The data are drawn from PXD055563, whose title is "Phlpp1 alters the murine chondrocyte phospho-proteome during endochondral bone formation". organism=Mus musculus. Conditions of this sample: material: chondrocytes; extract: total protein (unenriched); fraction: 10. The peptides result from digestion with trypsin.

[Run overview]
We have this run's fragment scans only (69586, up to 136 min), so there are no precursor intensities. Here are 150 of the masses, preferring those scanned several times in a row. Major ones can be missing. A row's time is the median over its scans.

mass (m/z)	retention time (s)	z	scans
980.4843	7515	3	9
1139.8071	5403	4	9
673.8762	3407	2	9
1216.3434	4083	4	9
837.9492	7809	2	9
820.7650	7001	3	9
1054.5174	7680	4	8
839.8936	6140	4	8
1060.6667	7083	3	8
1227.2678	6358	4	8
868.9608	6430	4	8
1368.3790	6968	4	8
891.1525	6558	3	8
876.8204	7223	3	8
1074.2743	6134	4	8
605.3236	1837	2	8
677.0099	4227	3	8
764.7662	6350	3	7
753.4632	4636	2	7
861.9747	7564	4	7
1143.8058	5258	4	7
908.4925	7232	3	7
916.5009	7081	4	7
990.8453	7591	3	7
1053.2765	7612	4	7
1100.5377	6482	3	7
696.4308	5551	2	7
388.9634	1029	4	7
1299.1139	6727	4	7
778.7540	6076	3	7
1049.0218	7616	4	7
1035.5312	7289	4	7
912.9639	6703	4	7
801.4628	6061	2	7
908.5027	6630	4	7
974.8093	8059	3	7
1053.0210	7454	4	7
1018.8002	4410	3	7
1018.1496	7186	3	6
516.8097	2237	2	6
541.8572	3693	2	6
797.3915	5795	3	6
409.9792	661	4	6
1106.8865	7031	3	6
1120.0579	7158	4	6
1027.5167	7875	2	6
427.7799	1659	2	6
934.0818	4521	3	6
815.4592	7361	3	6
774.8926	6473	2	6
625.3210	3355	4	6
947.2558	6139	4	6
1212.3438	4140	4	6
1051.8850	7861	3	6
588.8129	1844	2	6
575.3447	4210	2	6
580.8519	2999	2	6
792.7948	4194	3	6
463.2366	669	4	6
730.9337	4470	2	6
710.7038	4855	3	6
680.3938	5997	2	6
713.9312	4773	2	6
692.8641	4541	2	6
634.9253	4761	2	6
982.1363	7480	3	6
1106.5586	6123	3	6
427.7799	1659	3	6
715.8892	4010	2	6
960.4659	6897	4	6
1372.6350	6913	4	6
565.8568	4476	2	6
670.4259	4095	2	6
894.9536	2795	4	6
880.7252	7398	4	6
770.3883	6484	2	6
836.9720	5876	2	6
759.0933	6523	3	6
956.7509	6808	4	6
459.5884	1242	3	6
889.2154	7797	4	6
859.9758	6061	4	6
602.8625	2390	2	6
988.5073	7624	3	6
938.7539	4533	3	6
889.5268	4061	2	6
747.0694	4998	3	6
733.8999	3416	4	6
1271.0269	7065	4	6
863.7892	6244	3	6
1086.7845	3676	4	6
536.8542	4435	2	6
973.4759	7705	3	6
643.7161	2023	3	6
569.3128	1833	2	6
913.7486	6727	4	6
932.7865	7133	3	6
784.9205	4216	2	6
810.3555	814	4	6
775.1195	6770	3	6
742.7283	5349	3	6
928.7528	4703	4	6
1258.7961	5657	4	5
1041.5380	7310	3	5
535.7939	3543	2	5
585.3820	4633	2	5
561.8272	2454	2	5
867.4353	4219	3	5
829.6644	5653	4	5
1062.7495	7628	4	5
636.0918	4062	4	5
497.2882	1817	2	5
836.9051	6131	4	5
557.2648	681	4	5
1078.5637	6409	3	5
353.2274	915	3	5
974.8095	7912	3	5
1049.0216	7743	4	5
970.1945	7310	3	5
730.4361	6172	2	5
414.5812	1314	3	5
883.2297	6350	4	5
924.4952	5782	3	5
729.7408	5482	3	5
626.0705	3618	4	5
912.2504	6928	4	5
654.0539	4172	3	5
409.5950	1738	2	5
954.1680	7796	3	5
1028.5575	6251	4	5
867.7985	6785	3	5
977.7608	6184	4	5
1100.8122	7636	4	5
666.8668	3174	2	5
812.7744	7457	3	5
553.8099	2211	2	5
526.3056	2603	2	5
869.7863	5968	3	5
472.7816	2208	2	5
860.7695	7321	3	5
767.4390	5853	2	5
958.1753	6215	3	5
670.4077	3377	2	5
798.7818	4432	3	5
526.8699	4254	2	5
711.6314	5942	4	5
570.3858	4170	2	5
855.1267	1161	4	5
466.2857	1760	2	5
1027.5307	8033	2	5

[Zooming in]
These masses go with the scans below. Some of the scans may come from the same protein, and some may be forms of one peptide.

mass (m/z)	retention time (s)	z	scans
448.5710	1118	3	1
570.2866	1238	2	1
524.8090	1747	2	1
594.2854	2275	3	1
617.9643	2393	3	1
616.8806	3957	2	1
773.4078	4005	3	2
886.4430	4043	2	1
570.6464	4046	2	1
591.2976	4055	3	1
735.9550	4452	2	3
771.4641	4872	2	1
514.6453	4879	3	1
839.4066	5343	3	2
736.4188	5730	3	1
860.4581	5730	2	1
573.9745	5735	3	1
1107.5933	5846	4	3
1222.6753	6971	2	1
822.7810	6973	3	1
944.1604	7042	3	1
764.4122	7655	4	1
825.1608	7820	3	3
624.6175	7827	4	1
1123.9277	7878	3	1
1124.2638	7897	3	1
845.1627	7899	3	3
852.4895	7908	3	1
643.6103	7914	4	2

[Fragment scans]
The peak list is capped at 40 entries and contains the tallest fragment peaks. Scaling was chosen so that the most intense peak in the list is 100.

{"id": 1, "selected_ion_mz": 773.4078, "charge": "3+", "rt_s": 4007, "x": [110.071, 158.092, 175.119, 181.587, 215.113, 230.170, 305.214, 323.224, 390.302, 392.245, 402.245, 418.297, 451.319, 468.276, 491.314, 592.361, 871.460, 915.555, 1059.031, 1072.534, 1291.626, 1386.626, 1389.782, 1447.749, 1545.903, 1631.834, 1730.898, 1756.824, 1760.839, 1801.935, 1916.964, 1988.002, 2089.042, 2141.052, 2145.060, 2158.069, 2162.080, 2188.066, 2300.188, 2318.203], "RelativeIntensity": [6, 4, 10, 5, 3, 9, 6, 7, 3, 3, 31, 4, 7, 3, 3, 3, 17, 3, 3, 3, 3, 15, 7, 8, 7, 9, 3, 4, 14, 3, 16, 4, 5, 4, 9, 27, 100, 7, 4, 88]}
Candidate: [+304.2071]-SVTLARPC[+57.0215]EEPSVADAVGR
Confidence: secure
Other candidates: none
Source protein: ATP-dependent RNA helicase DDX54 (Ddx54, Q8K4L0)
Explained peaks: 158.092 -> y1-NH3 | 175.119 -> y1 | 215.113 -> y2-NH3 | 305.214 -> cleaved tag | 392.245 -> b1 | 402.245 -> y4 | 491.314 -> b2 | 592.361 -> b3 | 871.460 -> y9 | 915.555 -> b6-NH3 | 1386.626 -> y13 | 1447.749 -> b10 | 1631.834 -> b12 | 1730.898 -> b13 | 1801.935 -> b14 | 1916.964 -> b15 | 1988.002 -> b16 | 2318.203 -> prec

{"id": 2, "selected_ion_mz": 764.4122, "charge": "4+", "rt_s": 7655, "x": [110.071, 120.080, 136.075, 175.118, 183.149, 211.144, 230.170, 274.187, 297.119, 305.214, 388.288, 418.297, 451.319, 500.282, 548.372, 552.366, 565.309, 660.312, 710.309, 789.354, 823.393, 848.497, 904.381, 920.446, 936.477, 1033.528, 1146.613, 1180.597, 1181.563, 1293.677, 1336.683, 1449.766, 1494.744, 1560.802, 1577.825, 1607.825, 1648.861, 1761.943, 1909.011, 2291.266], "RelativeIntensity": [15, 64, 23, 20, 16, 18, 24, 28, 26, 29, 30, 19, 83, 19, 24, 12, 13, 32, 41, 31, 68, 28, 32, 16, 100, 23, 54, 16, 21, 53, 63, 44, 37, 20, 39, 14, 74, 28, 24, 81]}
Candidate: DNTIEHLLPLFLAQLK[+304.2071]DEC[+57.0215]PEVR
Confidence: secure
Other candidates: none
Source protein: Serine/threonine-protein phosphatase 2A 65 kDa regulatory subunit A alpha isoform (Ppp2r1a, Q76MZ3)
Explained peaks: 110.071 -> imm H | 120.080 -> imm F | 175.118 -> y1 | 183.149 -> int. LP-CO | 211.144 -> int. LP | 274.187 -> y2 | 305.214 -> cleaved tag | 500.282 -> y4 | 660.312 -> y5 | 710.309 -> b6 | 789.354 -> y6 | 823.393 -> b7 | 904.381 -> y7 | 936.477 -> b8 | 1033.528 -> b9 | 1146.613 -> b10 | 1293.677 -> b11 | 1336.683 -> y8 | 1449.766 -> y9 | 1560.802 -> y10-NH3 | 1577.825 -> y10 | 1648.861 -> y11 | 1761.943 -> y12 | 1909.011 -> y13

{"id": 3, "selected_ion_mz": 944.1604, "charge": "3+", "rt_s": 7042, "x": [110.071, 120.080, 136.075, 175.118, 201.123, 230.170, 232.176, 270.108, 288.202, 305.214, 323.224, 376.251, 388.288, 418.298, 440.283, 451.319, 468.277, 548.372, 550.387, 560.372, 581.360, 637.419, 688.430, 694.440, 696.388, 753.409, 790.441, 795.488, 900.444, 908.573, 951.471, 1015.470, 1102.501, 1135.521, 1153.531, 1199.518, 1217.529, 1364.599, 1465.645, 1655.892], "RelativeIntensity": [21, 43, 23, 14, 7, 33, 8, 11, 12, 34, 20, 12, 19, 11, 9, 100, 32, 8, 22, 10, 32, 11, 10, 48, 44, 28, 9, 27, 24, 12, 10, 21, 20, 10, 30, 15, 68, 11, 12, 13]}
Candidate: [+304.2071]-YLDGM[+15.9949]DSDFTSVTGLLTGSVK[+304.2071]
Confidence: secure
Other candidates: none
Source protein: BET1-like protein (Bet1l, O35153)
Explained peaks: 120.080 -> imm F | 136.075 -> imm Y | 201.123 -> int. VT | 305.214 -> cleaved tag | 440.283 -> a1 | 451.319 -> y1 | 468.277 -> b1 | 550.387 -> y2 | 581.360 -> b2 | 637.419 -> y3 | 694.440 -> y4 | 696.388 -> b3 | 753.409 -> b4 | 795.488 -> y5 | 900.444 -> b5 | 908.573 -> y6 | 951.471 -> b6-CH4SO | 1015.470 -> b6 | 1102.501 -> b7 | 1153.531 -> b8-CH4SO | 1199.518 -> b8-H2O | 1217.529 -> b8 | 1364.599 -> b9 | 1465.645 -> b10

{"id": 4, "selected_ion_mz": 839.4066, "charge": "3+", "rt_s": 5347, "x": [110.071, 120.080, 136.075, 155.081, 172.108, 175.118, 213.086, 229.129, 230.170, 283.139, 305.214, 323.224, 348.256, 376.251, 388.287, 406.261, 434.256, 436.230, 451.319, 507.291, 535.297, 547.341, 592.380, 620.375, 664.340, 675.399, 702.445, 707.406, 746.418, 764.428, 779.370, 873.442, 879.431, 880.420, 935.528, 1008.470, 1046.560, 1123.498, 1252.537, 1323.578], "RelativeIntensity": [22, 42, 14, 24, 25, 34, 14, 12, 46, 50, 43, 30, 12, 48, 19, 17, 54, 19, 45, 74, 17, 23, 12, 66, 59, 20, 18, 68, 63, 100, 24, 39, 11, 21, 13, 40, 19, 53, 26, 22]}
Candidate: [+304.2071]-AMLSGPGQFAEN[+0.9840]ETNEVNFR
Confidence: uncertain
Other candidates: [+304.2071]-AMLSGPGQFAENETN[+0.9840]EVNFR (uncertain)
Source protein: Elongin-C (Eloc, P83940)
Explained peaks, assuming the first: 120.080 -> imm F | 155.081 -> int. GP | 175.118 -> y1 | 283.139 -> int. PGQ | 305.214 -> cleaved tag | 348.256 -> a1 | 376.251 -> b1 | 436.230 -> y3 | 507.291 -> b2 | 535.297 -> y4 | 592.380 -> a3 | 620.375 -> b3 | 664.340 -> y5 | 707.406 -> b4 | 746.418 -> b5-H2O | 764.428 -> b5 | 879.431 -> y7 | 1008.470 -> y8 | 1046.560 -> b8 | 1123.498 -> y9 | 1252.537 -> y10 | 1323.578 -> y11

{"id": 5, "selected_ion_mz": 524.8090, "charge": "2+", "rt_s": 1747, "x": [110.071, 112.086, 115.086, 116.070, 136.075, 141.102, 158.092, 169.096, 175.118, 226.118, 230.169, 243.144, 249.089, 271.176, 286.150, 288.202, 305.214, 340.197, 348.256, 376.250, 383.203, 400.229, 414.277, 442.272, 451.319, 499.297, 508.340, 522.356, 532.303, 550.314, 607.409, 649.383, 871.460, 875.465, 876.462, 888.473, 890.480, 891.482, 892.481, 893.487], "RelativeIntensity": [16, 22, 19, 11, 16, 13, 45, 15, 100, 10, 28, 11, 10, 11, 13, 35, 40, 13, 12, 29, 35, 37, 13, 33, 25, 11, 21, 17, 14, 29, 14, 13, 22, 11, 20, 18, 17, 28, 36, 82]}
Candidate: [+304.2071]-ASSVPAGR
Confidence: probable
Other candidates: none
Source protein: ATP-dependent RNA helicase DDX54 (Ddx54, Q8K4L0)
Explained peaks: 112.086 -> imm R-NH3 | 158.092 -> y1-NH3 | 175.118 -> y1 | 226.118 -> int. PAG | 286.150 -> y3-NH3 | 305.214 -> cleaved tag | 348.256 -> a1 | 376.250 -> b1 | 383.203 -> y4-NH3 | 400.229 -> y4 | 499.297 -> y5 | 532.303 -> b3-H2O | 550.314 -> b3 | 649.383 -> b4

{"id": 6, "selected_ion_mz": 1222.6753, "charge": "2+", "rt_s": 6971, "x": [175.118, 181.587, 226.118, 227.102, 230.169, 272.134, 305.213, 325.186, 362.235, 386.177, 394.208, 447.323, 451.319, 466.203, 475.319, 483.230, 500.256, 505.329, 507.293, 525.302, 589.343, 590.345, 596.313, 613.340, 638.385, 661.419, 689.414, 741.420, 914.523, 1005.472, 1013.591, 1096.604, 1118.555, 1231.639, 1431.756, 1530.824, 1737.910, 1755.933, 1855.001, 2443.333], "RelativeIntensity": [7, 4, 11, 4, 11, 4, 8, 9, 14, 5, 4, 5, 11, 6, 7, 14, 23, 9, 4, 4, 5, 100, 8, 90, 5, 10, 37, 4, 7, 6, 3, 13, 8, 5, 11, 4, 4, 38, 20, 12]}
Candidate: [+304.2071]-GLDVPQVSLIINYDLPNNR
Confidence: secure
Other candidates: none
Source protein: Eukaryotic initiation factor 4A-III (Eif4a3, Q91VC3)
Explained peaks: 175.118 -> y1 | 226.118 -> int. PQ | 272.134 -> y2-NH3 | 305.213 -> cleaved tag | 325.186 -> int. VPQ | 362.235 -> b1 | 386.177 -> y3-NH3 | 447.323 -> a2 | 475.319 -> b2 | 483.230 -> y4-NH3 | 500.256 -> y4 | 525.302 -> int. PQVSL | 590.345 -> b3 | 596.313 -> y5-NH3 | 613.340 -> y5 | 638.385 -> int. PQVSLI | 661.419 -> a4 | 689.414 -> b4 | 914.523 -> b6 | 1005.472 -> y8 | 1013.591 -> b7 | 1118.555 -> y9 | 1231.639 -> y10 | 1431.756 -> y12 | 1530.824 -> y13 | 1737.910 -> y15-H2O | 1755.933 -> y15 | 1855.001 -> y16

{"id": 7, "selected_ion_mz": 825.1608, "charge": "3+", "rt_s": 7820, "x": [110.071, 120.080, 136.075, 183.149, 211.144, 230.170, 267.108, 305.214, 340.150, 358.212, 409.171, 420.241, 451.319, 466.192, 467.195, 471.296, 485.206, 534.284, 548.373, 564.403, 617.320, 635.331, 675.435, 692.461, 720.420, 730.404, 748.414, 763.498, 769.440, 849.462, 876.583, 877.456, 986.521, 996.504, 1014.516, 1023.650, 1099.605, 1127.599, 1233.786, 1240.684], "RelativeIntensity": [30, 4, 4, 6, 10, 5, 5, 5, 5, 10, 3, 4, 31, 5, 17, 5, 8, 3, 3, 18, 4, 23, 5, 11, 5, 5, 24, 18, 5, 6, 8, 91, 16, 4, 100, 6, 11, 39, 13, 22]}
Candidate: [+304.2071]-DNTIEHLLPLFLAQLK[+304.2071]
Confidence: secure
Other candidates: none
Source protein: Serine/threonine-protein phosphatase 2A 65 kDa regulatory subunit A alpha isoform (Ppp2r1a, Q76MZ3)
Explained peaks: 110.071 -> imm H | 120.080 -> imm F | 183.149 -> int. LP-CO | 211.144 -> int. LP | 267.108 -> int. EH | 305.214 -> cleaved tag | 358.212 -> int. PLF | 420.241 -> b1 | 451.319 -> y1 | 471.296 -> int. LPLF | 534.284 -> b2 | 564.403 -> y2 | 617.320 -> b3-H2O | 635.331 -> b3 | 675.435 -> y3-NH3 | 692.461 -> y3 | 720.420 -> a4 | 730.404 -> b4-H2O | 748.414 -> b4 | 763.498 -> y4 | 849.462 -> a5 | 876.583 -> y5 | 877.456 -> b5 | 986.521 -> a6 | 996.504 -> b6-H2O | 1014.516 -> b6 | 1023.650 -> y6 | 1099.605 -> a7 | 1127.599 -> b7 | 1233.786 -> y8 | 1240.684 -> b8

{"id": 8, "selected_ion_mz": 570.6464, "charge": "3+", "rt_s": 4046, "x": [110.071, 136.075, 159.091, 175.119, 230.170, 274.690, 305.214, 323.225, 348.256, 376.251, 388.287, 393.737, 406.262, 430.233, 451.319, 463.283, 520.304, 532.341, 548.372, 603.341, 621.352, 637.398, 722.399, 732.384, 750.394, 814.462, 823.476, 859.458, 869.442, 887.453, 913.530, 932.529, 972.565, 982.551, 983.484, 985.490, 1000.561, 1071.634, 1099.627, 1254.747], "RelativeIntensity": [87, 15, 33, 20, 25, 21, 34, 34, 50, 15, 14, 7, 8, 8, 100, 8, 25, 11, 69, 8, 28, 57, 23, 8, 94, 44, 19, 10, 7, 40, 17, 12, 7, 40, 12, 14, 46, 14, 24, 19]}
Candidate: [+304.2071]-ASGTEHWWK[+304.2071]
Confidence: secure
Other candidates: none
Source protein: Importin-9 (Ipo9, Q91YE6)
Explained peaks: 110.071 -> imm H | 159.091 -> imm W | 305.214 -> cleaved tag | 348.256 -> a1 | 376.251 -> b1 | 451.319 -> y1 | 463.283 -> b2 | 520.304 -> b3 | 603.341 -> b4-H2O | 621.352 -> b4 | 637.398 -> y2 | 722.399 -> a5 | 732.384 -> b5-H2O | 750.394 -> b5 | 823.476 -> y3 | 859.458 -> a6 | 869.442 -> b6-H2O | 887.453 -> b6

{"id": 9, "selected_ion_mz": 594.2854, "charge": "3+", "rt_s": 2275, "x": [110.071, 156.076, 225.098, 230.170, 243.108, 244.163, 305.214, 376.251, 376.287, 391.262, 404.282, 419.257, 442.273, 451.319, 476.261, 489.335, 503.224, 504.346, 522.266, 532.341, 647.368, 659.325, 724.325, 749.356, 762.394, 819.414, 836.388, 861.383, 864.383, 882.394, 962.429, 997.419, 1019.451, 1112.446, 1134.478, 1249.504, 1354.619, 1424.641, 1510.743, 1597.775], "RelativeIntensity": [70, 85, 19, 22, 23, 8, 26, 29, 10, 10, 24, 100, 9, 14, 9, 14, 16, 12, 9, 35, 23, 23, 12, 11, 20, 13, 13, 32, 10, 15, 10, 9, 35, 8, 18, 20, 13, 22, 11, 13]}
Candidate: [+304.2071]-NIDDGTSDRPYSH
Confidence: secure
Other candidates: none
Source protein: Large ribosomal subunit protein eL27 (Rpl27, P61358)
Explained peaks: 110.071 -> imm H | 156.076 -> y1 | 225.098 -> y2-H2O | 243.108 -> y2 | 305.214 -> cleaved tag | 391.262 -> a1 | 419.257 -> b1 | 503.224 -> y4 | 504.346 -> a2 | 532.341 -> b2 | 647.368 -> b3 | 659.325 -> y5 | 762.394 -> b4 | 819.414 -> b5 | 861.383 -> y7 | 962.429 -> y8 | 1019.451 -> y9 | 1134.478 -> y10 | 1249.504 -> y11

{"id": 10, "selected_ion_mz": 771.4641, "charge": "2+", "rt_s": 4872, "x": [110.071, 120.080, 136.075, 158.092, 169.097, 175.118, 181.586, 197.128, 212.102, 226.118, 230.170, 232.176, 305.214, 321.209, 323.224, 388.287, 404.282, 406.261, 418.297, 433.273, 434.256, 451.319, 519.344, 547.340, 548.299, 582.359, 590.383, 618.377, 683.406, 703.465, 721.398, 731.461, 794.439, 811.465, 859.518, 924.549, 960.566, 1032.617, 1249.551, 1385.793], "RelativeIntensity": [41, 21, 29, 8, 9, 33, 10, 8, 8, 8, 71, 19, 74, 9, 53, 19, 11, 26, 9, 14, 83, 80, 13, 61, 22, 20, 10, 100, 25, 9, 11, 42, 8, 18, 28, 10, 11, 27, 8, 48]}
Candidate: [+304.2071]-ELALQTMK[+304.2071]
Confidence: secure
Other candidates: none
Source protein: ATP-dependent RNA helicase DDX54 (Ddx54, Q8K4L0)
Explained peaks: 305.214 -> cleaved tag | 406.261 -> a1 | 434.256 -> b1 | 451.319 -> y1 | 519.344 -> a2 | 547.340 -> b2 | 582.359 -> y2 | 590.383 -> a3 | 618.377 -> b3 | 683.406 -> y3 | 703.465 -> a4 | 731.461 -> b4 | 794.439 -> y4-NH3 | 811.465 -> y4 | 859.518 -> b5 | 924.549 -> y5 | 960.566 -> b6

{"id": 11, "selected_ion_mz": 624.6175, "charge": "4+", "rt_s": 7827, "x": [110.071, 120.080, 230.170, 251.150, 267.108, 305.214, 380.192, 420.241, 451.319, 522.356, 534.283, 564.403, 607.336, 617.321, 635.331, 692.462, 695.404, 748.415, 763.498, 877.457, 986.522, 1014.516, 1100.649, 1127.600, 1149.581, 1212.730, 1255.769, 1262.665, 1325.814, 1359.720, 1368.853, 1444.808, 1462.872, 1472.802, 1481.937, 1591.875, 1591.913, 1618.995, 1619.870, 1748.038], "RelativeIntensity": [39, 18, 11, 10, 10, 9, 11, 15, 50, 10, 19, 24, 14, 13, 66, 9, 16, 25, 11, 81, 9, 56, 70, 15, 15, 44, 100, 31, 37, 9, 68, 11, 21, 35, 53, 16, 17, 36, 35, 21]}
Candidate: none found

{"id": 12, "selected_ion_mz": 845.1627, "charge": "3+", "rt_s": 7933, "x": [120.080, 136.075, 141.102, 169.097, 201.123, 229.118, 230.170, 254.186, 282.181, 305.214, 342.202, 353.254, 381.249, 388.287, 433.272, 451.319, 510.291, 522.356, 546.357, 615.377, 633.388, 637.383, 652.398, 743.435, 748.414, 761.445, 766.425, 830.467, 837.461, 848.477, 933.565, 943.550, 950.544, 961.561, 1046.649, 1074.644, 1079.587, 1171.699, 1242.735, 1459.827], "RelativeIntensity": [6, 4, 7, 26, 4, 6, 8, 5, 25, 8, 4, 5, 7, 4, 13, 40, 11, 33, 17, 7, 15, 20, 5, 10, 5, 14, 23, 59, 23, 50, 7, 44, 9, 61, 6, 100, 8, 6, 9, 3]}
Candidate: [+304.2071]-QLSQSLLPAIVELAEDAK[+304.2071]
Confidence: secure
Other candidates: none
Source protein: Serine/threonine-protein phosphatase 2A 65 kDa regulatory subunit A alpha isoform (Ppp2r1a, Q76MZ3) (or a close relative)
Explained peaks: 141.102 -> int. PA-CO | 169.097 -> int. PA | 201.123 -> int. LS | 229.118 -> int. VE | 282.181 -> int. LPA | 305.214 -> cleaved tag | 342.202 -> int. IVE | 381.249 -> int. PAIV | 433.272 -> b1 | 451.319 -> y1 | 510.291 -> int. PAIVE | 522.356 -> y2 | 546.357 -> b2 | 615.377 -> b3-H2O | 633.388 -> b3 | 637.383 -> y3 | 743.435 -> b4-H2O | 748.414 -> y4-H2O | 761.445 -> b4 | 766.425 -> y4 | 830.467 -> b5-H2O | 837.461 -> y5 | 848.477 -> b5 | 933.565 -> a6 | 943.550 -> b6-H2O | 950.544 -> y6 | 961.561 -> b6 | 1046.649 -> a7 | 1074.644 -> b7 | 1079.587 -> y7 | 1171.699 -> b8 | 1242.735 -> b9 | 1459.827 -> y11

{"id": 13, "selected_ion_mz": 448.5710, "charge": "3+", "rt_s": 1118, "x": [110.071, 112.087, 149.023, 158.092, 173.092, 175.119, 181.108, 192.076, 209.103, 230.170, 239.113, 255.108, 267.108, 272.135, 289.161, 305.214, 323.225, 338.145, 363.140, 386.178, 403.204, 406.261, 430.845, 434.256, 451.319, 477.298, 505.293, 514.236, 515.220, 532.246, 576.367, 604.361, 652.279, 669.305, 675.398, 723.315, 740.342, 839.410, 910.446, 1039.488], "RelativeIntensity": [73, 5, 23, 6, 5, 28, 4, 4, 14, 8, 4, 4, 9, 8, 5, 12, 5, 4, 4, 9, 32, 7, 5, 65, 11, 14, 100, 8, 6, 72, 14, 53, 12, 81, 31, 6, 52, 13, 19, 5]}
Candidate: [+304.2071]-EAVAHENNR
Confidence: secure
Other candidates: none
Source protein: Gamma-soluble NSF attachment protein (Napg, Q9CWZ7)
Explained peaks: 110.071 -> imm H | 112.087 -> imm R-NH3 | 158.092 -> y1-NH3 | 175.119 -> y1 | 181.108 -> int. AH-CO | 209.103 -> int. AH | 239.113 -> int. HE-CO | 267.108 -> int. HE | 272.135 -> y2-NH3 | 289.161 -> y2 | 305.214 -> cleaved tag | 338.145 -> int. AHE | 386.178 -> y3-NH3 | 403.204 -> y3 | 406.261 -> a1 | 434.256 -> b1 | 477.298 -> a2 | 505.293 -> b2 | 514.236 -> y4-H2O | 515.220 -> y4-NH3 | 532.246 -> y4 | 576.367 -> a3 | 604.361 -> b3 | 652.279 -> y5-NH3 | 669.305 -> y5 | 675.398 -> b4 | 723.315 -> y6-NH3 | 740.342 -> y6 | 839.410 -> y7 | 910.446 -> y8

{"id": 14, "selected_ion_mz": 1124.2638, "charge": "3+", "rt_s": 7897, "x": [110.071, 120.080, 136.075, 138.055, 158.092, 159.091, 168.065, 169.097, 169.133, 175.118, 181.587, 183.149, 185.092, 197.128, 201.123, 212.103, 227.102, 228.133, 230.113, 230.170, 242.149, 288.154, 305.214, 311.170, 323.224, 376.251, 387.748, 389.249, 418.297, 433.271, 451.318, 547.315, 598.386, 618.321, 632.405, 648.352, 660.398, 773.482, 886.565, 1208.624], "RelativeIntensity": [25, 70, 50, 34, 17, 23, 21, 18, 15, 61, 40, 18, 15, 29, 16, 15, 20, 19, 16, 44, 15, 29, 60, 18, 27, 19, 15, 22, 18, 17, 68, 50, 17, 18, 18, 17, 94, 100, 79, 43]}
Candidate: [+304.2071]-AGNILLGEDGSVQIADFGVSAFLATGGDITR with an M+2 precursor
Confidence: probable
Other candidates: none
Source protein: Serine/threonine-protein kinase OSR1 (Oxsr1, Q6P9R2)
Explained peaks: 120.080 -> imm F | 158.092 -> y1-NH3 | 175.118 -> y1 | 212.103 -> int. ATG-H2O | 228.133 -> int. NI | 230.113 -> int. ATG | 242.149 -> int. QI | 305.214 -> cleaved tag | 376.251 -> b1 | 389.249 -> y3 | 433.271 -> b2 | 547.315 -> b3 | 618.321 -> y6 | 632.405 -> a4 | 660.398 -> b4 | 773.482 -> b5 | 886.565 -> b6 | 1208.624 -> y12

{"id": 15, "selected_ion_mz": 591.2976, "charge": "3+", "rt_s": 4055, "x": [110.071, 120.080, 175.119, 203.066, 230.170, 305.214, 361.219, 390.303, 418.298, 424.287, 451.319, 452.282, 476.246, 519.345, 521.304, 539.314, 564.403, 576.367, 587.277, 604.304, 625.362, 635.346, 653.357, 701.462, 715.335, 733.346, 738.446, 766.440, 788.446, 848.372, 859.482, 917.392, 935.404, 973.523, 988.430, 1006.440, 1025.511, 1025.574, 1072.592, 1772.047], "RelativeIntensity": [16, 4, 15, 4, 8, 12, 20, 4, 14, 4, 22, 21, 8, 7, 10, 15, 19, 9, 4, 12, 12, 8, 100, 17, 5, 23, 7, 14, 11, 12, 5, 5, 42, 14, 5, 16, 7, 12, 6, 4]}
Candidate: [+304.2071]-FSNLASDEQDSVR
Confidence: secure
Other candidates: none
Source protein: Serine/threonine-protein phosphatase 2A 65 kDa regulatory subunit A alpha isoform (Ppp2r1a, Q76MZ3)
Explained peaks: 120.080 -> imm F | 175.119 -> y1 | 203.066 -> int. SD | 305.214 -> cleaved tag | 361.219 -> y3 | 424.287 -> a1 | 452.282 -> b1 | 476.246 -> y4 | 521.304 -> b2-H2O | 539.314 -> b2 | 587.277 -> y5-NH3 | 604.304 -> y5 | 625.362 -> a3 | 635.346 -> b3-H2O | 653.357 -> b3 | 715.335 -> y6-H2O | 733.346 -> y6 | 738.446 -> a4 | 766.440 -> b4 | 848.372 -> y7 | 917.392 -> y8-H2O | 935.404 -> y8 | 988.430 -> y9-H2O | 1006.440 -> y9

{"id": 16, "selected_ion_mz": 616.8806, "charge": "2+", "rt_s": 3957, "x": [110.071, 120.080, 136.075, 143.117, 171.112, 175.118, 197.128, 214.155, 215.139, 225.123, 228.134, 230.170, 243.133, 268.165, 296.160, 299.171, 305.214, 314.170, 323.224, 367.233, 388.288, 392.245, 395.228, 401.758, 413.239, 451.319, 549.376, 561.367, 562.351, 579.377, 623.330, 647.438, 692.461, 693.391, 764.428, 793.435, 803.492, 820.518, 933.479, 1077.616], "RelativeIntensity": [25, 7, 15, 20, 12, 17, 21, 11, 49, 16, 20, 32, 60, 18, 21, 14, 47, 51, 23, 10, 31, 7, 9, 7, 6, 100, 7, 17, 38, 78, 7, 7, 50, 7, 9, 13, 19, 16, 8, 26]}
Candidate: ELAVQIQK[+304.2071]
Confidence: secure
Other candidates: none
Source protein: Eukaryotic initiation factor 4A-III (Eif4a3, Q91VC3)
Explained peaks: 143.117 -> int. AV-CO | 171.112 -> int. AV | 215.139 -> a2 | 225.123 -> b2-H2O | 228.134 -> int. VQ | 243.133 -> b2 | 296.160 -> b3-H2O | 299.171 -> int. AVQ | 305.214 -> cleaved tag | 314.170 -> b3 | 395.228 -> b4-H2O | 413.239 -> b4 | 451.319 -> y1 | 561.367 -> y2-H2O | 562.351 -> y2-NH3 | 579.377 -> y2 | 692.461 -> y3 | 764.428 -> b7-H2O | 803.492 -> y4-NH3 | 820.518 -> y4

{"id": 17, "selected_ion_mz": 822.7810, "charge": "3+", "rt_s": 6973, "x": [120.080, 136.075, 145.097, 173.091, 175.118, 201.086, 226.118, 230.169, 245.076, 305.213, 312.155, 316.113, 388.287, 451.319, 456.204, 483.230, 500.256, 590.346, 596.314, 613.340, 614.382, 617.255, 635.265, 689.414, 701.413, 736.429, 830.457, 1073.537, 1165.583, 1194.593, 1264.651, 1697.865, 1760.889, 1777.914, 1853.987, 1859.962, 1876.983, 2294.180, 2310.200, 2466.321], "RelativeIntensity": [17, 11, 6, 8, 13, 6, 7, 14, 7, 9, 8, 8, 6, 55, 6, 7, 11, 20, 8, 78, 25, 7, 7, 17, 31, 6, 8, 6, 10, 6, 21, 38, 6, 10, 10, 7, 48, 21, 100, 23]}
Candidate: no reliable match

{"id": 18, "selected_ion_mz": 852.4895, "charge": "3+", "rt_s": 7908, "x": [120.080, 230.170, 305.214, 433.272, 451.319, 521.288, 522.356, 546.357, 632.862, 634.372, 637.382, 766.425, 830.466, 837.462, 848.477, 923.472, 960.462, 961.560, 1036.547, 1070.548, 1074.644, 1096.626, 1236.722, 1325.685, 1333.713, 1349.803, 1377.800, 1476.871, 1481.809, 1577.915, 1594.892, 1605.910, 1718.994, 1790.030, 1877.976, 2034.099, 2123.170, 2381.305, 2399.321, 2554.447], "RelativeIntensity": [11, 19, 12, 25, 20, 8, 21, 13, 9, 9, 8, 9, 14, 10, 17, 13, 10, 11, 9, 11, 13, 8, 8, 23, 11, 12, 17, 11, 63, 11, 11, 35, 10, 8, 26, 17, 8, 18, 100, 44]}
Candidate: no peptide assigned

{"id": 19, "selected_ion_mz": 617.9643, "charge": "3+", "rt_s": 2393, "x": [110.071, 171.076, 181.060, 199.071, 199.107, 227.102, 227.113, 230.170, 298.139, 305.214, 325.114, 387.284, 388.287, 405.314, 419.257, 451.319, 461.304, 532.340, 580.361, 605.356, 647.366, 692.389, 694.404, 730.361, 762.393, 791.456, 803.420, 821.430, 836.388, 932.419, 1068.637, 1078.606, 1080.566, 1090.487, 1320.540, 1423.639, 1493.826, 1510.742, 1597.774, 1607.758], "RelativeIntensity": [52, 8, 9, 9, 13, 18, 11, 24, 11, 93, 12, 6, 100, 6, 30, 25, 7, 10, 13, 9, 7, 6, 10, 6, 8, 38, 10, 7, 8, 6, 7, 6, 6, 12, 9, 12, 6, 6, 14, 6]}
Compared with scan 9, this peptide measures about 71.04 Da heavier. Shared peaks include scan 9's b1, b2, b3 and b4. Moved by the same mass: that scan's y1 to 227.113 (y2 here), y5 to 730.361 (y6 here), y7 to 932.419 (y8 here), y9 to 1090.487 (y10 here), y11 to 1320.540 (y12 here).
Candidate: [+304.2071]-NIDDGTSDRPYSHA
Confidence: secure
Other candidates: none
Source protein: Large ribosomal subunit protein eL27 (Rpl27, P61358)
Explained peaks: 110.071 -> imm H | 227.113 -> y2 | 305.214 -> cleaved tag | 419.257 -> b1 | 532.340 -> b2 | 647.366 -> b3 | 730.361 -> y6 | 762.393 -> b4 | 932.419 -> y8 | 1090.487 -> y10 | 1320.540 -> y12 | 1607.758 -> b12-H2O

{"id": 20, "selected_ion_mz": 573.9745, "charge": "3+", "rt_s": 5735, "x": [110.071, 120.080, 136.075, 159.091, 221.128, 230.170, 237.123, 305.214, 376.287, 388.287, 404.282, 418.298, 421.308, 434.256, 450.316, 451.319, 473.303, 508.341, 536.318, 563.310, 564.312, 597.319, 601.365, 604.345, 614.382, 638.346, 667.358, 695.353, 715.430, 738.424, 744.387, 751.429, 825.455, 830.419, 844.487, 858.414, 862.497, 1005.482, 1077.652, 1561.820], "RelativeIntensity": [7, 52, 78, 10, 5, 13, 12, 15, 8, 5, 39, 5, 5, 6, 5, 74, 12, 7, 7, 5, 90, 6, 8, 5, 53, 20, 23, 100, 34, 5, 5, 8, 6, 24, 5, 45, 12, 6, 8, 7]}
Candidate: [+304.2071]-VC[+57.0215]MYFTYK[+304.2071]
Confidence: secure
Other candidates: none
Source protein: Elongin-C (Eloc, P83940)
Explained peaks: 120.080 -> imm F | 136.075 -> imm Y | 305.214 -> cleaved tag | 376.287 -> a1 | 404.282 -> b1 | 451.319 -> y1 | 536.318 -> a2 | 564.312 -> b2 | 614.382 -> y2 | 667.358 -> a3 | 695.353 -> b3 | 715.430 -> y3 | 830.419 -> a4 | 844.487 -> y4-H2O | 858.414 -> b4 | 862.497 -> y4 | 1005.482 -> b5
Probably mixed in: [+304.2071]-FADLAASHLEALR, 3+, precursor 573.32. Ions: 601.365 -> y5 | 638.346 -> b3 | 738.424 -> y6 | 751.429 -> b4 | 825.455 -> y7

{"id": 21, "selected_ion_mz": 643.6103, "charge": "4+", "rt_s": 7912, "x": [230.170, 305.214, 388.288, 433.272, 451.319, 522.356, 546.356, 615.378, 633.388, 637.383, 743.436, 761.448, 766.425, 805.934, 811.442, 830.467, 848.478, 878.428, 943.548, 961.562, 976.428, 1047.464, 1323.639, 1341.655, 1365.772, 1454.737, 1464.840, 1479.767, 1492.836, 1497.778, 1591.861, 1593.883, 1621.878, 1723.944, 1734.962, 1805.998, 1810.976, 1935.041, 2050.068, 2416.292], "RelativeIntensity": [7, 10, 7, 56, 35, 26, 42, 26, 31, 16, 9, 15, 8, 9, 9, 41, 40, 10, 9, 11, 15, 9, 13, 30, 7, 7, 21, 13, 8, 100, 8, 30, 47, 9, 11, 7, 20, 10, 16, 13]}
Compared with scan 12, this peptide measures about 37.95 Da heavier. Shared peaks include scan 12's b3, b4, b5, b6, y1, y2, y3 and y4. Shifted by that mass: scan 12's y11 to 1497.778.
Candidate: [+304.2071]-QLSQSLLPAIVELAEDAK[+304.2071] with a calcium ion in place of two protons (+37.947 Da); the site is not settled
Confidence: probable
Other candidates: none
Source protein: Serine/threonine-protein phosphatase 2A 65 kDa regulatory subunit A alpha isoform (Ppp2r1a, Q76MZ3) (or a close relative)
Explained peaks: 305.214 -> cleaved tag | 433.272 -> b1 | 451.319 -> y1 | 522.356 -> y2 | 546.356 -> b2 | 615.378 -> b3-H2O | 633.388 -> b3 | 637.383 -> y3 | 743.436 -> b4-H2O | 761.448 -> b4 | 766.425 -> y4 | 805.934 -> y12^2+ | 830.467 -> b5-H2O | 848.478 -> b5 | 943.548 -> b6-H2O | 961.562 -> b6 | 1479.767 -> y11-H2O | 1497.778 -> y11 | 1593.883 -> a12 | 1621.878 -> b12 | 1723.944 -> y13 | 1734.962 -> b13 | 1805.998 -> b14 | 1810.976 -> y14 | 1935.041 -> b15 | 2050.068 -> b16

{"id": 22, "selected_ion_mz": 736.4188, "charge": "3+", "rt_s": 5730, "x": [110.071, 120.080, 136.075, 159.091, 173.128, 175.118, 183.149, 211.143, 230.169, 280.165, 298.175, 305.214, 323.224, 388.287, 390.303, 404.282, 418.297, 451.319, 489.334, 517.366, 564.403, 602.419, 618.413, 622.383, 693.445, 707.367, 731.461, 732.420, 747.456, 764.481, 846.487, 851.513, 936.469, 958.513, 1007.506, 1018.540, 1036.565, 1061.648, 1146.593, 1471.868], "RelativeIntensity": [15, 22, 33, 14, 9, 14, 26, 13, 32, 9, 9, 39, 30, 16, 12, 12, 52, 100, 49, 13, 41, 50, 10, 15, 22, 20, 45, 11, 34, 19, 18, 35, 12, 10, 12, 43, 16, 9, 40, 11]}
Candidate: [+304.2071]-IAIEN[+0.9840]GDQPLSAELK[+304.2071]
Confidence: secure
Other candidates: none
Source protein: Son of sevenless homolog 1 (Sos1, Q62245)
Explained peaks: 183.149 -> int. PL-CO | 211.143 -> int. PL | 280.165 -> int. PLS-H2O | 298.175 -> int. PLS | 305.214 -> cleaved tag | 390.303 -> a1 | 418.297 -> b1 | 451.319 -> y1 | 489.334 -> b2 | 564.403 -> y2 | 602.419 -> b3 | 693.445 -> y3 | 731.461 -> b4 | 747.456 -> y4-NH3 | 764.481 -> y4 | 846.487 -> b5 | 851.513 -> y5 | 1018.540 -> b7 | 1061.648 -> y7 | 1146.593 -> b8

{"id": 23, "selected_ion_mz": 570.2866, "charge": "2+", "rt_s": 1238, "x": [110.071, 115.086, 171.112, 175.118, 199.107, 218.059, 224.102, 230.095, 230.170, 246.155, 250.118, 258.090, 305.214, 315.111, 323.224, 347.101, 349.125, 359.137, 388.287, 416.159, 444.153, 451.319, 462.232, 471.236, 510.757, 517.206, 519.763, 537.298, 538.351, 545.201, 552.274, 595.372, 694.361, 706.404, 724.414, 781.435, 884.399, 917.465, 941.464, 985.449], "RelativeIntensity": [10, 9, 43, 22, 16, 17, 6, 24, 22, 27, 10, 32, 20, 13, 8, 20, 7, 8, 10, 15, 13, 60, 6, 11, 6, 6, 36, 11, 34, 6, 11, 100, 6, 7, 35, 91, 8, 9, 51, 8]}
Candidate: TPC[+57.0215]GEGSK[+304.2071]
Confidence: secure
Other candidates: none
Source protein: Small ribosomal subunit protein uS10 (Rps20, P60867)
Explained peaks: 171.112 -> a2 | 199.107 -> b2 | 218.059 -> int. C[+57.0215]G | 230.095 -> int. PC[+57.0215]-CO | 258.090 -> int. PC[+57.0215] | 305.214 -> cleaved tag | 315.111 -> int. PC[+57.0215]G | 347.101 -> int. C[+57.0215]GE | 359.137 -> b3 | 416.159 -> b4 | 444.153 -> int. PC[+57.0215]GE | 451.319 -> y1 | 462.232 -> y6-H2O^2+ | 471.236 -> y6^2+ | 510.757 -> y7-H2O^2+ | 517.206 -> a5 | 519.763 -> y7^2+ | 538.351 -> y2 | 545.201 -> b5 | 595.372 -> y3 | 706.404 -> y4-H2O | 724.414 -> y4 | 781.435 -> y5 | 941.464 -> y6

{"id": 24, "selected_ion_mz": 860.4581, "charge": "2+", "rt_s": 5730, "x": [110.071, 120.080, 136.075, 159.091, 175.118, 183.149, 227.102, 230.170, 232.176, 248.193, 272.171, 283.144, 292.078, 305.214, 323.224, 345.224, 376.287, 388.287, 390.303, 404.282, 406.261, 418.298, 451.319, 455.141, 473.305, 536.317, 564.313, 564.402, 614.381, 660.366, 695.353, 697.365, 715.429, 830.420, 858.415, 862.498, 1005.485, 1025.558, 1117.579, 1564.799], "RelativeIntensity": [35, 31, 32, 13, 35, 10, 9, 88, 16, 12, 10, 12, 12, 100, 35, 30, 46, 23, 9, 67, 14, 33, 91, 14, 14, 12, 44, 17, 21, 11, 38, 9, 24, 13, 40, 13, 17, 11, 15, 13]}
Same neutral mass as scan 20, in a different charge state and at about the same time. The peaks in common include that scan's b2, b3, b4, b5, y1, y2, y3 and y4.
Candidate: [+304.2071]-VC[+57.0215]MYFTYK[+304.2071]
Confidence: secure
Other candidates: none
Source protein: Elongin-C (Eloc, P83940)
Explained peaks: 120.080 -> imm F | 136.075 -> imm Y | 292.078 -> int. C[+57.0215]M | 305.214 -> cleaved tag | 376.287 -> a1 | 404.282 -> b1 | 451.319 -> y1 | 455.141 -> int. C[+57.0215]MY | 536.317 -> a2 | 564.313 -> b2 | 614.381 -> y2 | 695.353 -> b3 | 715.429 -> y3 | 830.420 -> a4 | 858.415 -> b4 | 862.498 -> y4 | 1005.485 -> b5 | 1025.558 -> y5

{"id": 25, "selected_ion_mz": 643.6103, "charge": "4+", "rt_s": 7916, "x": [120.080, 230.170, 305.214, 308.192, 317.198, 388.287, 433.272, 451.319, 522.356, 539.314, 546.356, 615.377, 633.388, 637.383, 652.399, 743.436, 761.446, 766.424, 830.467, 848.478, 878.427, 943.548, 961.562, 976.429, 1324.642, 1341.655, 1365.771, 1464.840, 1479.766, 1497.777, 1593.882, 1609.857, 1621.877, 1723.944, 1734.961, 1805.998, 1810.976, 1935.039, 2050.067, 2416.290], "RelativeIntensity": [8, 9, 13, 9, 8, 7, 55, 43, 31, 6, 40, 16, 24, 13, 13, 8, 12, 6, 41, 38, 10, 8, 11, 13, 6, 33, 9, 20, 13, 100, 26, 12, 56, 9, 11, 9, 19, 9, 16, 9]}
The same precursor as scan 21 and at about the same time. Shared peaks include that scan's b16, y1, y2, y3, y4, y11, y13 and y14.
Candidate: [+304.2071]-QLSQSLLPAIVELAEDAK[+304.2071] + a calcium ion in place of two protons (+37.947 Da) (site open)
Confidence: probable
Other candidates: none
Source protein: Serine/threonine-protein phosphatase 2A 65 kDa regulatory subunit A alpha isoform (Ppp2r1a, Q76MZ3) (or a close relative)
Explained peaks: 305.214 -> cleaved tag | 433.272 -> b1 | 451.319 -> y1 | 522.356 -> y2 | 546.356 -> b2 | 615.377 -> b3-H2O | 633.388 -> b3 | 637.383 -> y3 | 743.436 -> b4-H2O | 761.446 -> b4 | 766.424 -> y4 | 830.467 -> b5-H2O | 848.478 -> b5 | 943.548 -> b6-H2O | 961.562 -> b6 | 1479.766 -> y11-H2O | 1497.777 -> y11 | 1593.882 -> a12 | 1621.877 -> b12 | 1723.944 -> y13 | 1734.961 -> b13 | 1805.998 -> b14 | 1810.976 -> y14 | 1935.039 -> b15 | 2050.067 -> b16

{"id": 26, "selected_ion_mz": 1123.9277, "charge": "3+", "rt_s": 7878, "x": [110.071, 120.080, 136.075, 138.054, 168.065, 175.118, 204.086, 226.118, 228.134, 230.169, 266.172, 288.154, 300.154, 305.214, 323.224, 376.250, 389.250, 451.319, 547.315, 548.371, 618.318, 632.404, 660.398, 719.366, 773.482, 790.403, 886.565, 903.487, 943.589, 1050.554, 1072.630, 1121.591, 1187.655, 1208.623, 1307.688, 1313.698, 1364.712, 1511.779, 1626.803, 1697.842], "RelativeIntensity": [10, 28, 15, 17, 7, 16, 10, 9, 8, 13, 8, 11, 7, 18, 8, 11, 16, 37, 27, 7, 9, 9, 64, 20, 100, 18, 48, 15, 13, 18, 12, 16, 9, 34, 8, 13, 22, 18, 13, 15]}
Candidate: [+304.2071]-AGNILLGEDGSVQIADFGVSAFLATGGDITR with an M+1 precursor
Confidence: secure
Other candidates: none
Source protein: Serine/threonine-protein kinase OSR1 (Oxsr1, Q6P9R2)
Explained peaks: 120.080 -> imm F | 175.118 -> y1 | 228.134 -> int. NI | 300.154 -> int. LGE | 305.214 -> cleaved tag | 376.250 -> b1 | 389.250 -> y3 | 547.315 -> b3 | 618.318 -> y6 | 632.404 -> a4 | 660.398 -> b4 | 719.366 -> y7 | 773.482 -> b5 | 790.403 -> y8 | 886.565 -> b6 | 903.487 -> y9 | 943.589 -> b7 | 1050.554 -> y10 | 1072.630 -> b8 | 1121.591 -> y11 | 1187.655 -> b9 | 1208.623 -> y12 | 1307.688 -> y13 | 1313.698 -> b11-H2O | 1364.712 -> y14 | 1511.779 -> y15 | 1626.803 -> y16 | 1697.842 -> y17

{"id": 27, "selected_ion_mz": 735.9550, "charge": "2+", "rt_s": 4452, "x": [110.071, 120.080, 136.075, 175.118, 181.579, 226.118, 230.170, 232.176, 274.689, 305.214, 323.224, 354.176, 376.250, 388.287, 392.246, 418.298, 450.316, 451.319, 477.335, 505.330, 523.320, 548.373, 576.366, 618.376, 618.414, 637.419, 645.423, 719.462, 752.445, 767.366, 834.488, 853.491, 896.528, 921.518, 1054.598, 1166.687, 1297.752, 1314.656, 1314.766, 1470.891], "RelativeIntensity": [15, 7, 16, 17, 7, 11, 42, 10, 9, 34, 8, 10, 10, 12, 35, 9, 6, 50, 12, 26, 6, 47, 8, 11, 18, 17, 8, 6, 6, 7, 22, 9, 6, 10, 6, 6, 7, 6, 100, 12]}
Candidate: [+304.2071]-SIITDSVK[+304.2071]
Confidence: secure
Other candidates: none
Source protein: Importin-9 (Ipo9, Q91YE6)
Explained peaks: 305.214 -> cleaved tag | 392.246 -> b1 | 451.319 -> y1 | 477.335 -> a2 | 505.330 -> b2 | 618.414 -> b3 | 637.419 -> y3 | 719.462 -> b4 | 752.445 -> y4 | 834.488 -> b5 | 853.491 -> y5 | 921.518 -> b6 | 1470.891 -> prec

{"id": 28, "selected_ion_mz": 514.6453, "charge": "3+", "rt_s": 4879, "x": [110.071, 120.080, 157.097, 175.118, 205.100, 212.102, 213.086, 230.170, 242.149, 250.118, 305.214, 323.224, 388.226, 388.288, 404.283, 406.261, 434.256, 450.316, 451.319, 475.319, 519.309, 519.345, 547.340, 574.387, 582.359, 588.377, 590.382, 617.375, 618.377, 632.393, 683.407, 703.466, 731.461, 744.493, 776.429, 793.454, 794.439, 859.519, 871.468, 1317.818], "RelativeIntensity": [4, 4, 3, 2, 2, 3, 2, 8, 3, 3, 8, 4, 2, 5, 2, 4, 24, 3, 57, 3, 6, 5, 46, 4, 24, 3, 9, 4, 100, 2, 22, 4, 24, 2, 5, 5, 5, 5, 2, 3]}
Same neutral mass as scan 10, in a different charge state and at about the same time. Recurring here: scan 10's b1, b2, b3, b4, b5, y1, y2 and y3.
Candidate: [+304.2071]-ELALQTMK[+304.2071]
Confidence: secure
Other candidates: none
Source protein: ATP-dependent RNA helicase DDX54 (Ddx54, Q8K4L0)
Explained peaks: 242.149 -> int. LQ | 305.214 -> cleaved tag | 406.261 -> a1 | 434.256 -> b1 | 451.319 -> y1 | 519.345 -> a2 | 547.340 -> b2 | 582.359 -> y2 | 590.382 -> a3 | 618.377 -> b3 | 683.407 -> y3 | 703.466 -> a4 | 731.461 -> b4 | 793.454 -> y4-H2O | 794.439 -> y4-NH3 | 859.519 -> b5

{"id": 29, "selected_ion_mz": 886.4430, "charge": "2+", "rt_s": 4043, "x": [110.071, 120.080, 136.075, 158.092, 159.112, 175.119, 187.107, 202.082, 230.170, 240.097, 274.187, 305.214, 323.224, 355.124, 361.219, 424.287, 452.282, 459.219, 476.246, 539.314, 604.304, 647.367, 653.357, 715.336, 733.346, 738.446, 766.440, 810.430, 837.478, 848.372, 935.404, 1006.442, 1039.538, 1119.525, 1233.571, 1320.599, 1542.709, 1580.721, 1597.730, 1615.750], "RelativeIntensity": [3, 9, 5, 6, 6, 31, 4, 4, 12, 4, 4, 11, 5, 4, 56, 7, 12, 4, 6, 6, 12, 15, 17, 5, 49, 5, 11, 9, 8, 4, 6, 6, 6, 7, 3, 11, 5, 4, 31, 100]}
Same neutral mass as scan 15, at another charge and at about the same time. Shared peaks include that scan's y1, y3, y4, y5, y6, y7, y8 and y9.
Candidate: [+304.2071]-FSNLASDEQDSVR
Confidence: secure
Other candidates: none
Source protein: Serine/threonine-protein phosphatase 2A 65 kDa regulatory subunit A alpha isoform (Ppp2r1a, Q76MZ3)
Explained peaks: 120.080 -> imm F | 158.092 -> y1-NH3 | 159.112 -> int. SV-CO | 175.119 -> y1 | 187.107 -> int. SV | 202.082 -> int. SN | 274.187 -> y2 | 305.214 -> cleaved tag | 361.219 -> y3 | 424.287 -> a1 | 452.282 -> b1 | 459.219 -> y4-NH3 | 476.246 -> y4 | 539.314 -> b2 | 604.304 -> y5 | 653.357 -> b3 | 715.336 -> y6-H2O | 733.346 -> y6 | 738.446 -> a4 | 766.440 -> b4 | 837.478 -> b5 | 848.372 -> y7 | 935.404 -> y8 | 1006.442 -> y9 | 1039.538 -> b7 | 1119.525 -> y10 | 1233.571 -> y11 | 1320.599 -> y12

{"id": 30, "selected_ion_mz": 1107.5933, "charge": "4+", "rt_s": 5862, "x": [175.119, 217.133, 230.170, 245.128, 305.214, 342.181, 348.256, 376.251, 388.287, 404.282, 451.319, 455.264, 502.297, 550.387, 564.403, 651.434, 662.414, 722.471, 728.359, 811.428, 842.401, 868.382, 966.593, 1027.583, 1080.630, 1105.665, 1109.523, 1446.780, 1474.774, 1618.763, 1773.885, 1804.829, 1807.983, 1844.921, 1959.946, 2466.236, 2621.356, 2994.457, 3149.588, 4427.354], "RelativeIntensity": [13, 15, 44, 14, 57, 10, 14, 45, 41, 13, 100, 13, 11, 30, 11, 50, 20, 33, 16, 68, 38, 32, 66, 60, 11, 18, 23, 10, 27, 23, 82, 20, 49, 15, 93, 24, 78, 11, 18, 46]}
Candidate: [+304.2071]-APVSRPDATSTSPSDANGTAK[+304.2071]PPFLSGENPFATVK[+304.2071]
Confidence: probable
Other candidates: none
Source protein: BAR/IMD domain-containing adapter protein 2-like 1 (Baiap2l1, Q9DBJ3)
Explained peaks: 217.133 -> int. PF-CO | 245.128 -> int. PF | 305.214 -> cleaved tag | 342.181 -> int. PPF | 348.256 -> a1 | 376.251 -> b1 | 451.319 -> y1 | 455.264 -> int. PPFL | 550.387 -> y2 | 651.434 -> y3 | 662.414 -> int. GTAK[+304.2071] | 722.471 -> y4 | 966.593 -> y6 | 1027.583 -> b7 | 1080.630 -> y7 | 1446.780 -> a12 | 1474.774 -> b12 | 1773.885 -> b15 | 1807.983 -> y14 | 1844.921 -> b16 | 4427.354 -> prec

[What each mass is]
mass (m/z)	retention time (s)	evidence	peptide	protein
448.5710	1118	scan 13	[+304.2071]-EAVAHENNR	Napg
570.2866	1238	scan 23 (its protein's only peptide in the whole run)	TPC[+57.0215]GEGSK[+304.2071]	Rps20 (rests on one peptide)
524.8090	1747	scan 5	[+304.2071]-ASSVPAGR	Ddx54
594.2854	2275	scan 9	[+304.2071]-NIDDGTSDRPYSH	Rpl27
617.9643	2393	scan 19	[+304.2071]-NIDDGTSDRPYSHA	Rpl27
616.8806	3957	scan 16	ELAVQIQK[+304.2071]	Eif4a3
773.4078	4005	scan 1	[+304.2071]-SVTLARPC[+57.0215]EEPSVADAVGR	Ddx54
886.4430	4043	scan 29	[+304.2071]-FSNLASDEQDSVR	Ppp2r1a
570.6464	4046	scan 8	[+304.2071]-ASGTEHWWK[+304.2071]	Ipo9
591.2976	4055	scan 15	[+304.2071]-FSNLASDEQDSVR	Ppp2r1a
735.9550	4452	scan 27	[+304.2071]-SIITDSVK[+304.2071]	Ipo9
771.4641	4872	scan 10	[+304.2071]-ELALQTMK[+304.2071]	Ddx54
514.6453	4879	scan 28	[+304.2071]-ELALQTMK[+304.2071]	Ddx54
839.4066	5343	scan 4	[+304.2071]-AMLSGPGQFAEN[+0.9840]ETNEVNFR (site uncertain)	Eloc
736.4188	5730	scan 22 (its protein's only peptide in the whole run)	[+304.2071]-IAIEN[+0.9840]GDQPLSAELK[+304.2071]	Sos1 (rests on one peptide)
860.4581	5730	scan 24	[+304.2071]-VC[+57.0215]MYFTYK[+304.2071]	Eloc
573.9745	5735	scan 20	[+304.2071]-VC[+57.0215]MYFTYK[+304.2071]	Eloc
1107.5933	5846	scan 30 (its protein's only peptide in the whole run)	[+304.2071]-APVSRPDATSTSPSDANGTAK[+304.2071]PPFLSGENPFATVK[+304.2071]	Baiap2l1 (rests on one peptide)
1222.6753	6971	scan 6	[+304.2071]-GLDVPQVSLIINYDLPNNR	Eif4a3
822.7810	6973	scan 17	no label	-
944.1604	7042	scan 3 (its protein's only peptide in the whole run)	[+304.2071]-YLDGM[+15.9949]DSDFTSVTGLLTGSVK[+304.2071]	Bet1l (rests on one peptide)
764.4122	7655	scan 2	DNTIEHLLPLFLAQLK[+304.2071]DEC[+57.0215]PEVR	Ppp2r1a
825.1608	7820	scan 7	[+304.2071]-DNTIEHLLPLFLAQLK[+304.2071]	Ppp2r1a
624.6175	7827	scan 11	no label	-
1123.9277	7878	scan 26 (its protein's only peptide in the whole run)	[+304.2071]-AGNILLGEDGSVQIADFGVSAFLATGGDITR with an M+1 precursor	Oxsr1 (rests on one peptide)
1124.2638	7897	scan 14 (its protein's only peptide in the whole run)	[+304.2071]-AGNILLGEDGSVQIADFGVSAFLATGGDITR with an M+2 precursor	Oxsr1 (rests on one peptide)
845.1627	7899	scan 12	[+304.2071]-QLSQSLLPAIVELAEDAK[+304.2071]	Ppp2r1a (or a close relative)
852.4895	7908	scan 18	no label	-
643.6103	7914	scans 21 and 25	[+304.2071]-QLSQSLLPAIVELAEDAK[+304.2071] and a calcium ion in place of two protons (+37.947 Da), position not fixed by the fragments	Ppp2r1a (or a close relative)

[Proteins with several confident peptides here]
- Scans 1, 5, 10 and 28: 3 peptides of ATP-dependent RNA helicase DDX54 (Ddx54, Q8K4L0). These scans cover residues 176-183, 459-477 and 804-811 of its 874 residues.
- Scans 2, 7, 12, 15, 21, 25 and 29: 4 peptides of Serine/threonine-protein phosphatase 2A 65 kDa regulatory subunit A alpha isoform (Ppp2r1a, Q76MZ3). These scans cover residues 209-221, 359-381 and 399-416 of its 589 residues. 1 of the peptides could also come from a close relative.
- Scans 4, 20 and 24: 2 peptides of Elongin-C (Eloc, P83940). These scans cover residues 44-63 and 73-80 of its 112 residues.
- Scans 6 and 16: 2 peptides of Eukaryotic initiation factor 4A-III (Eif4a3, Q91VC3). These scans cover residues 117-124 and 340-358 of its 411 residues.
- Scans 8 and 27: 2 peptides of Importin-9 (Ipo9, Q91YE6). These scans cover residues 437-445 and 459-466 of its 1041 residues.
- Scans 9 and 19: 2 peptides of Large ribosomal subunit protein eL27 (Rpl27, P61358). These scans cover residues 28-41 of its 136 residues.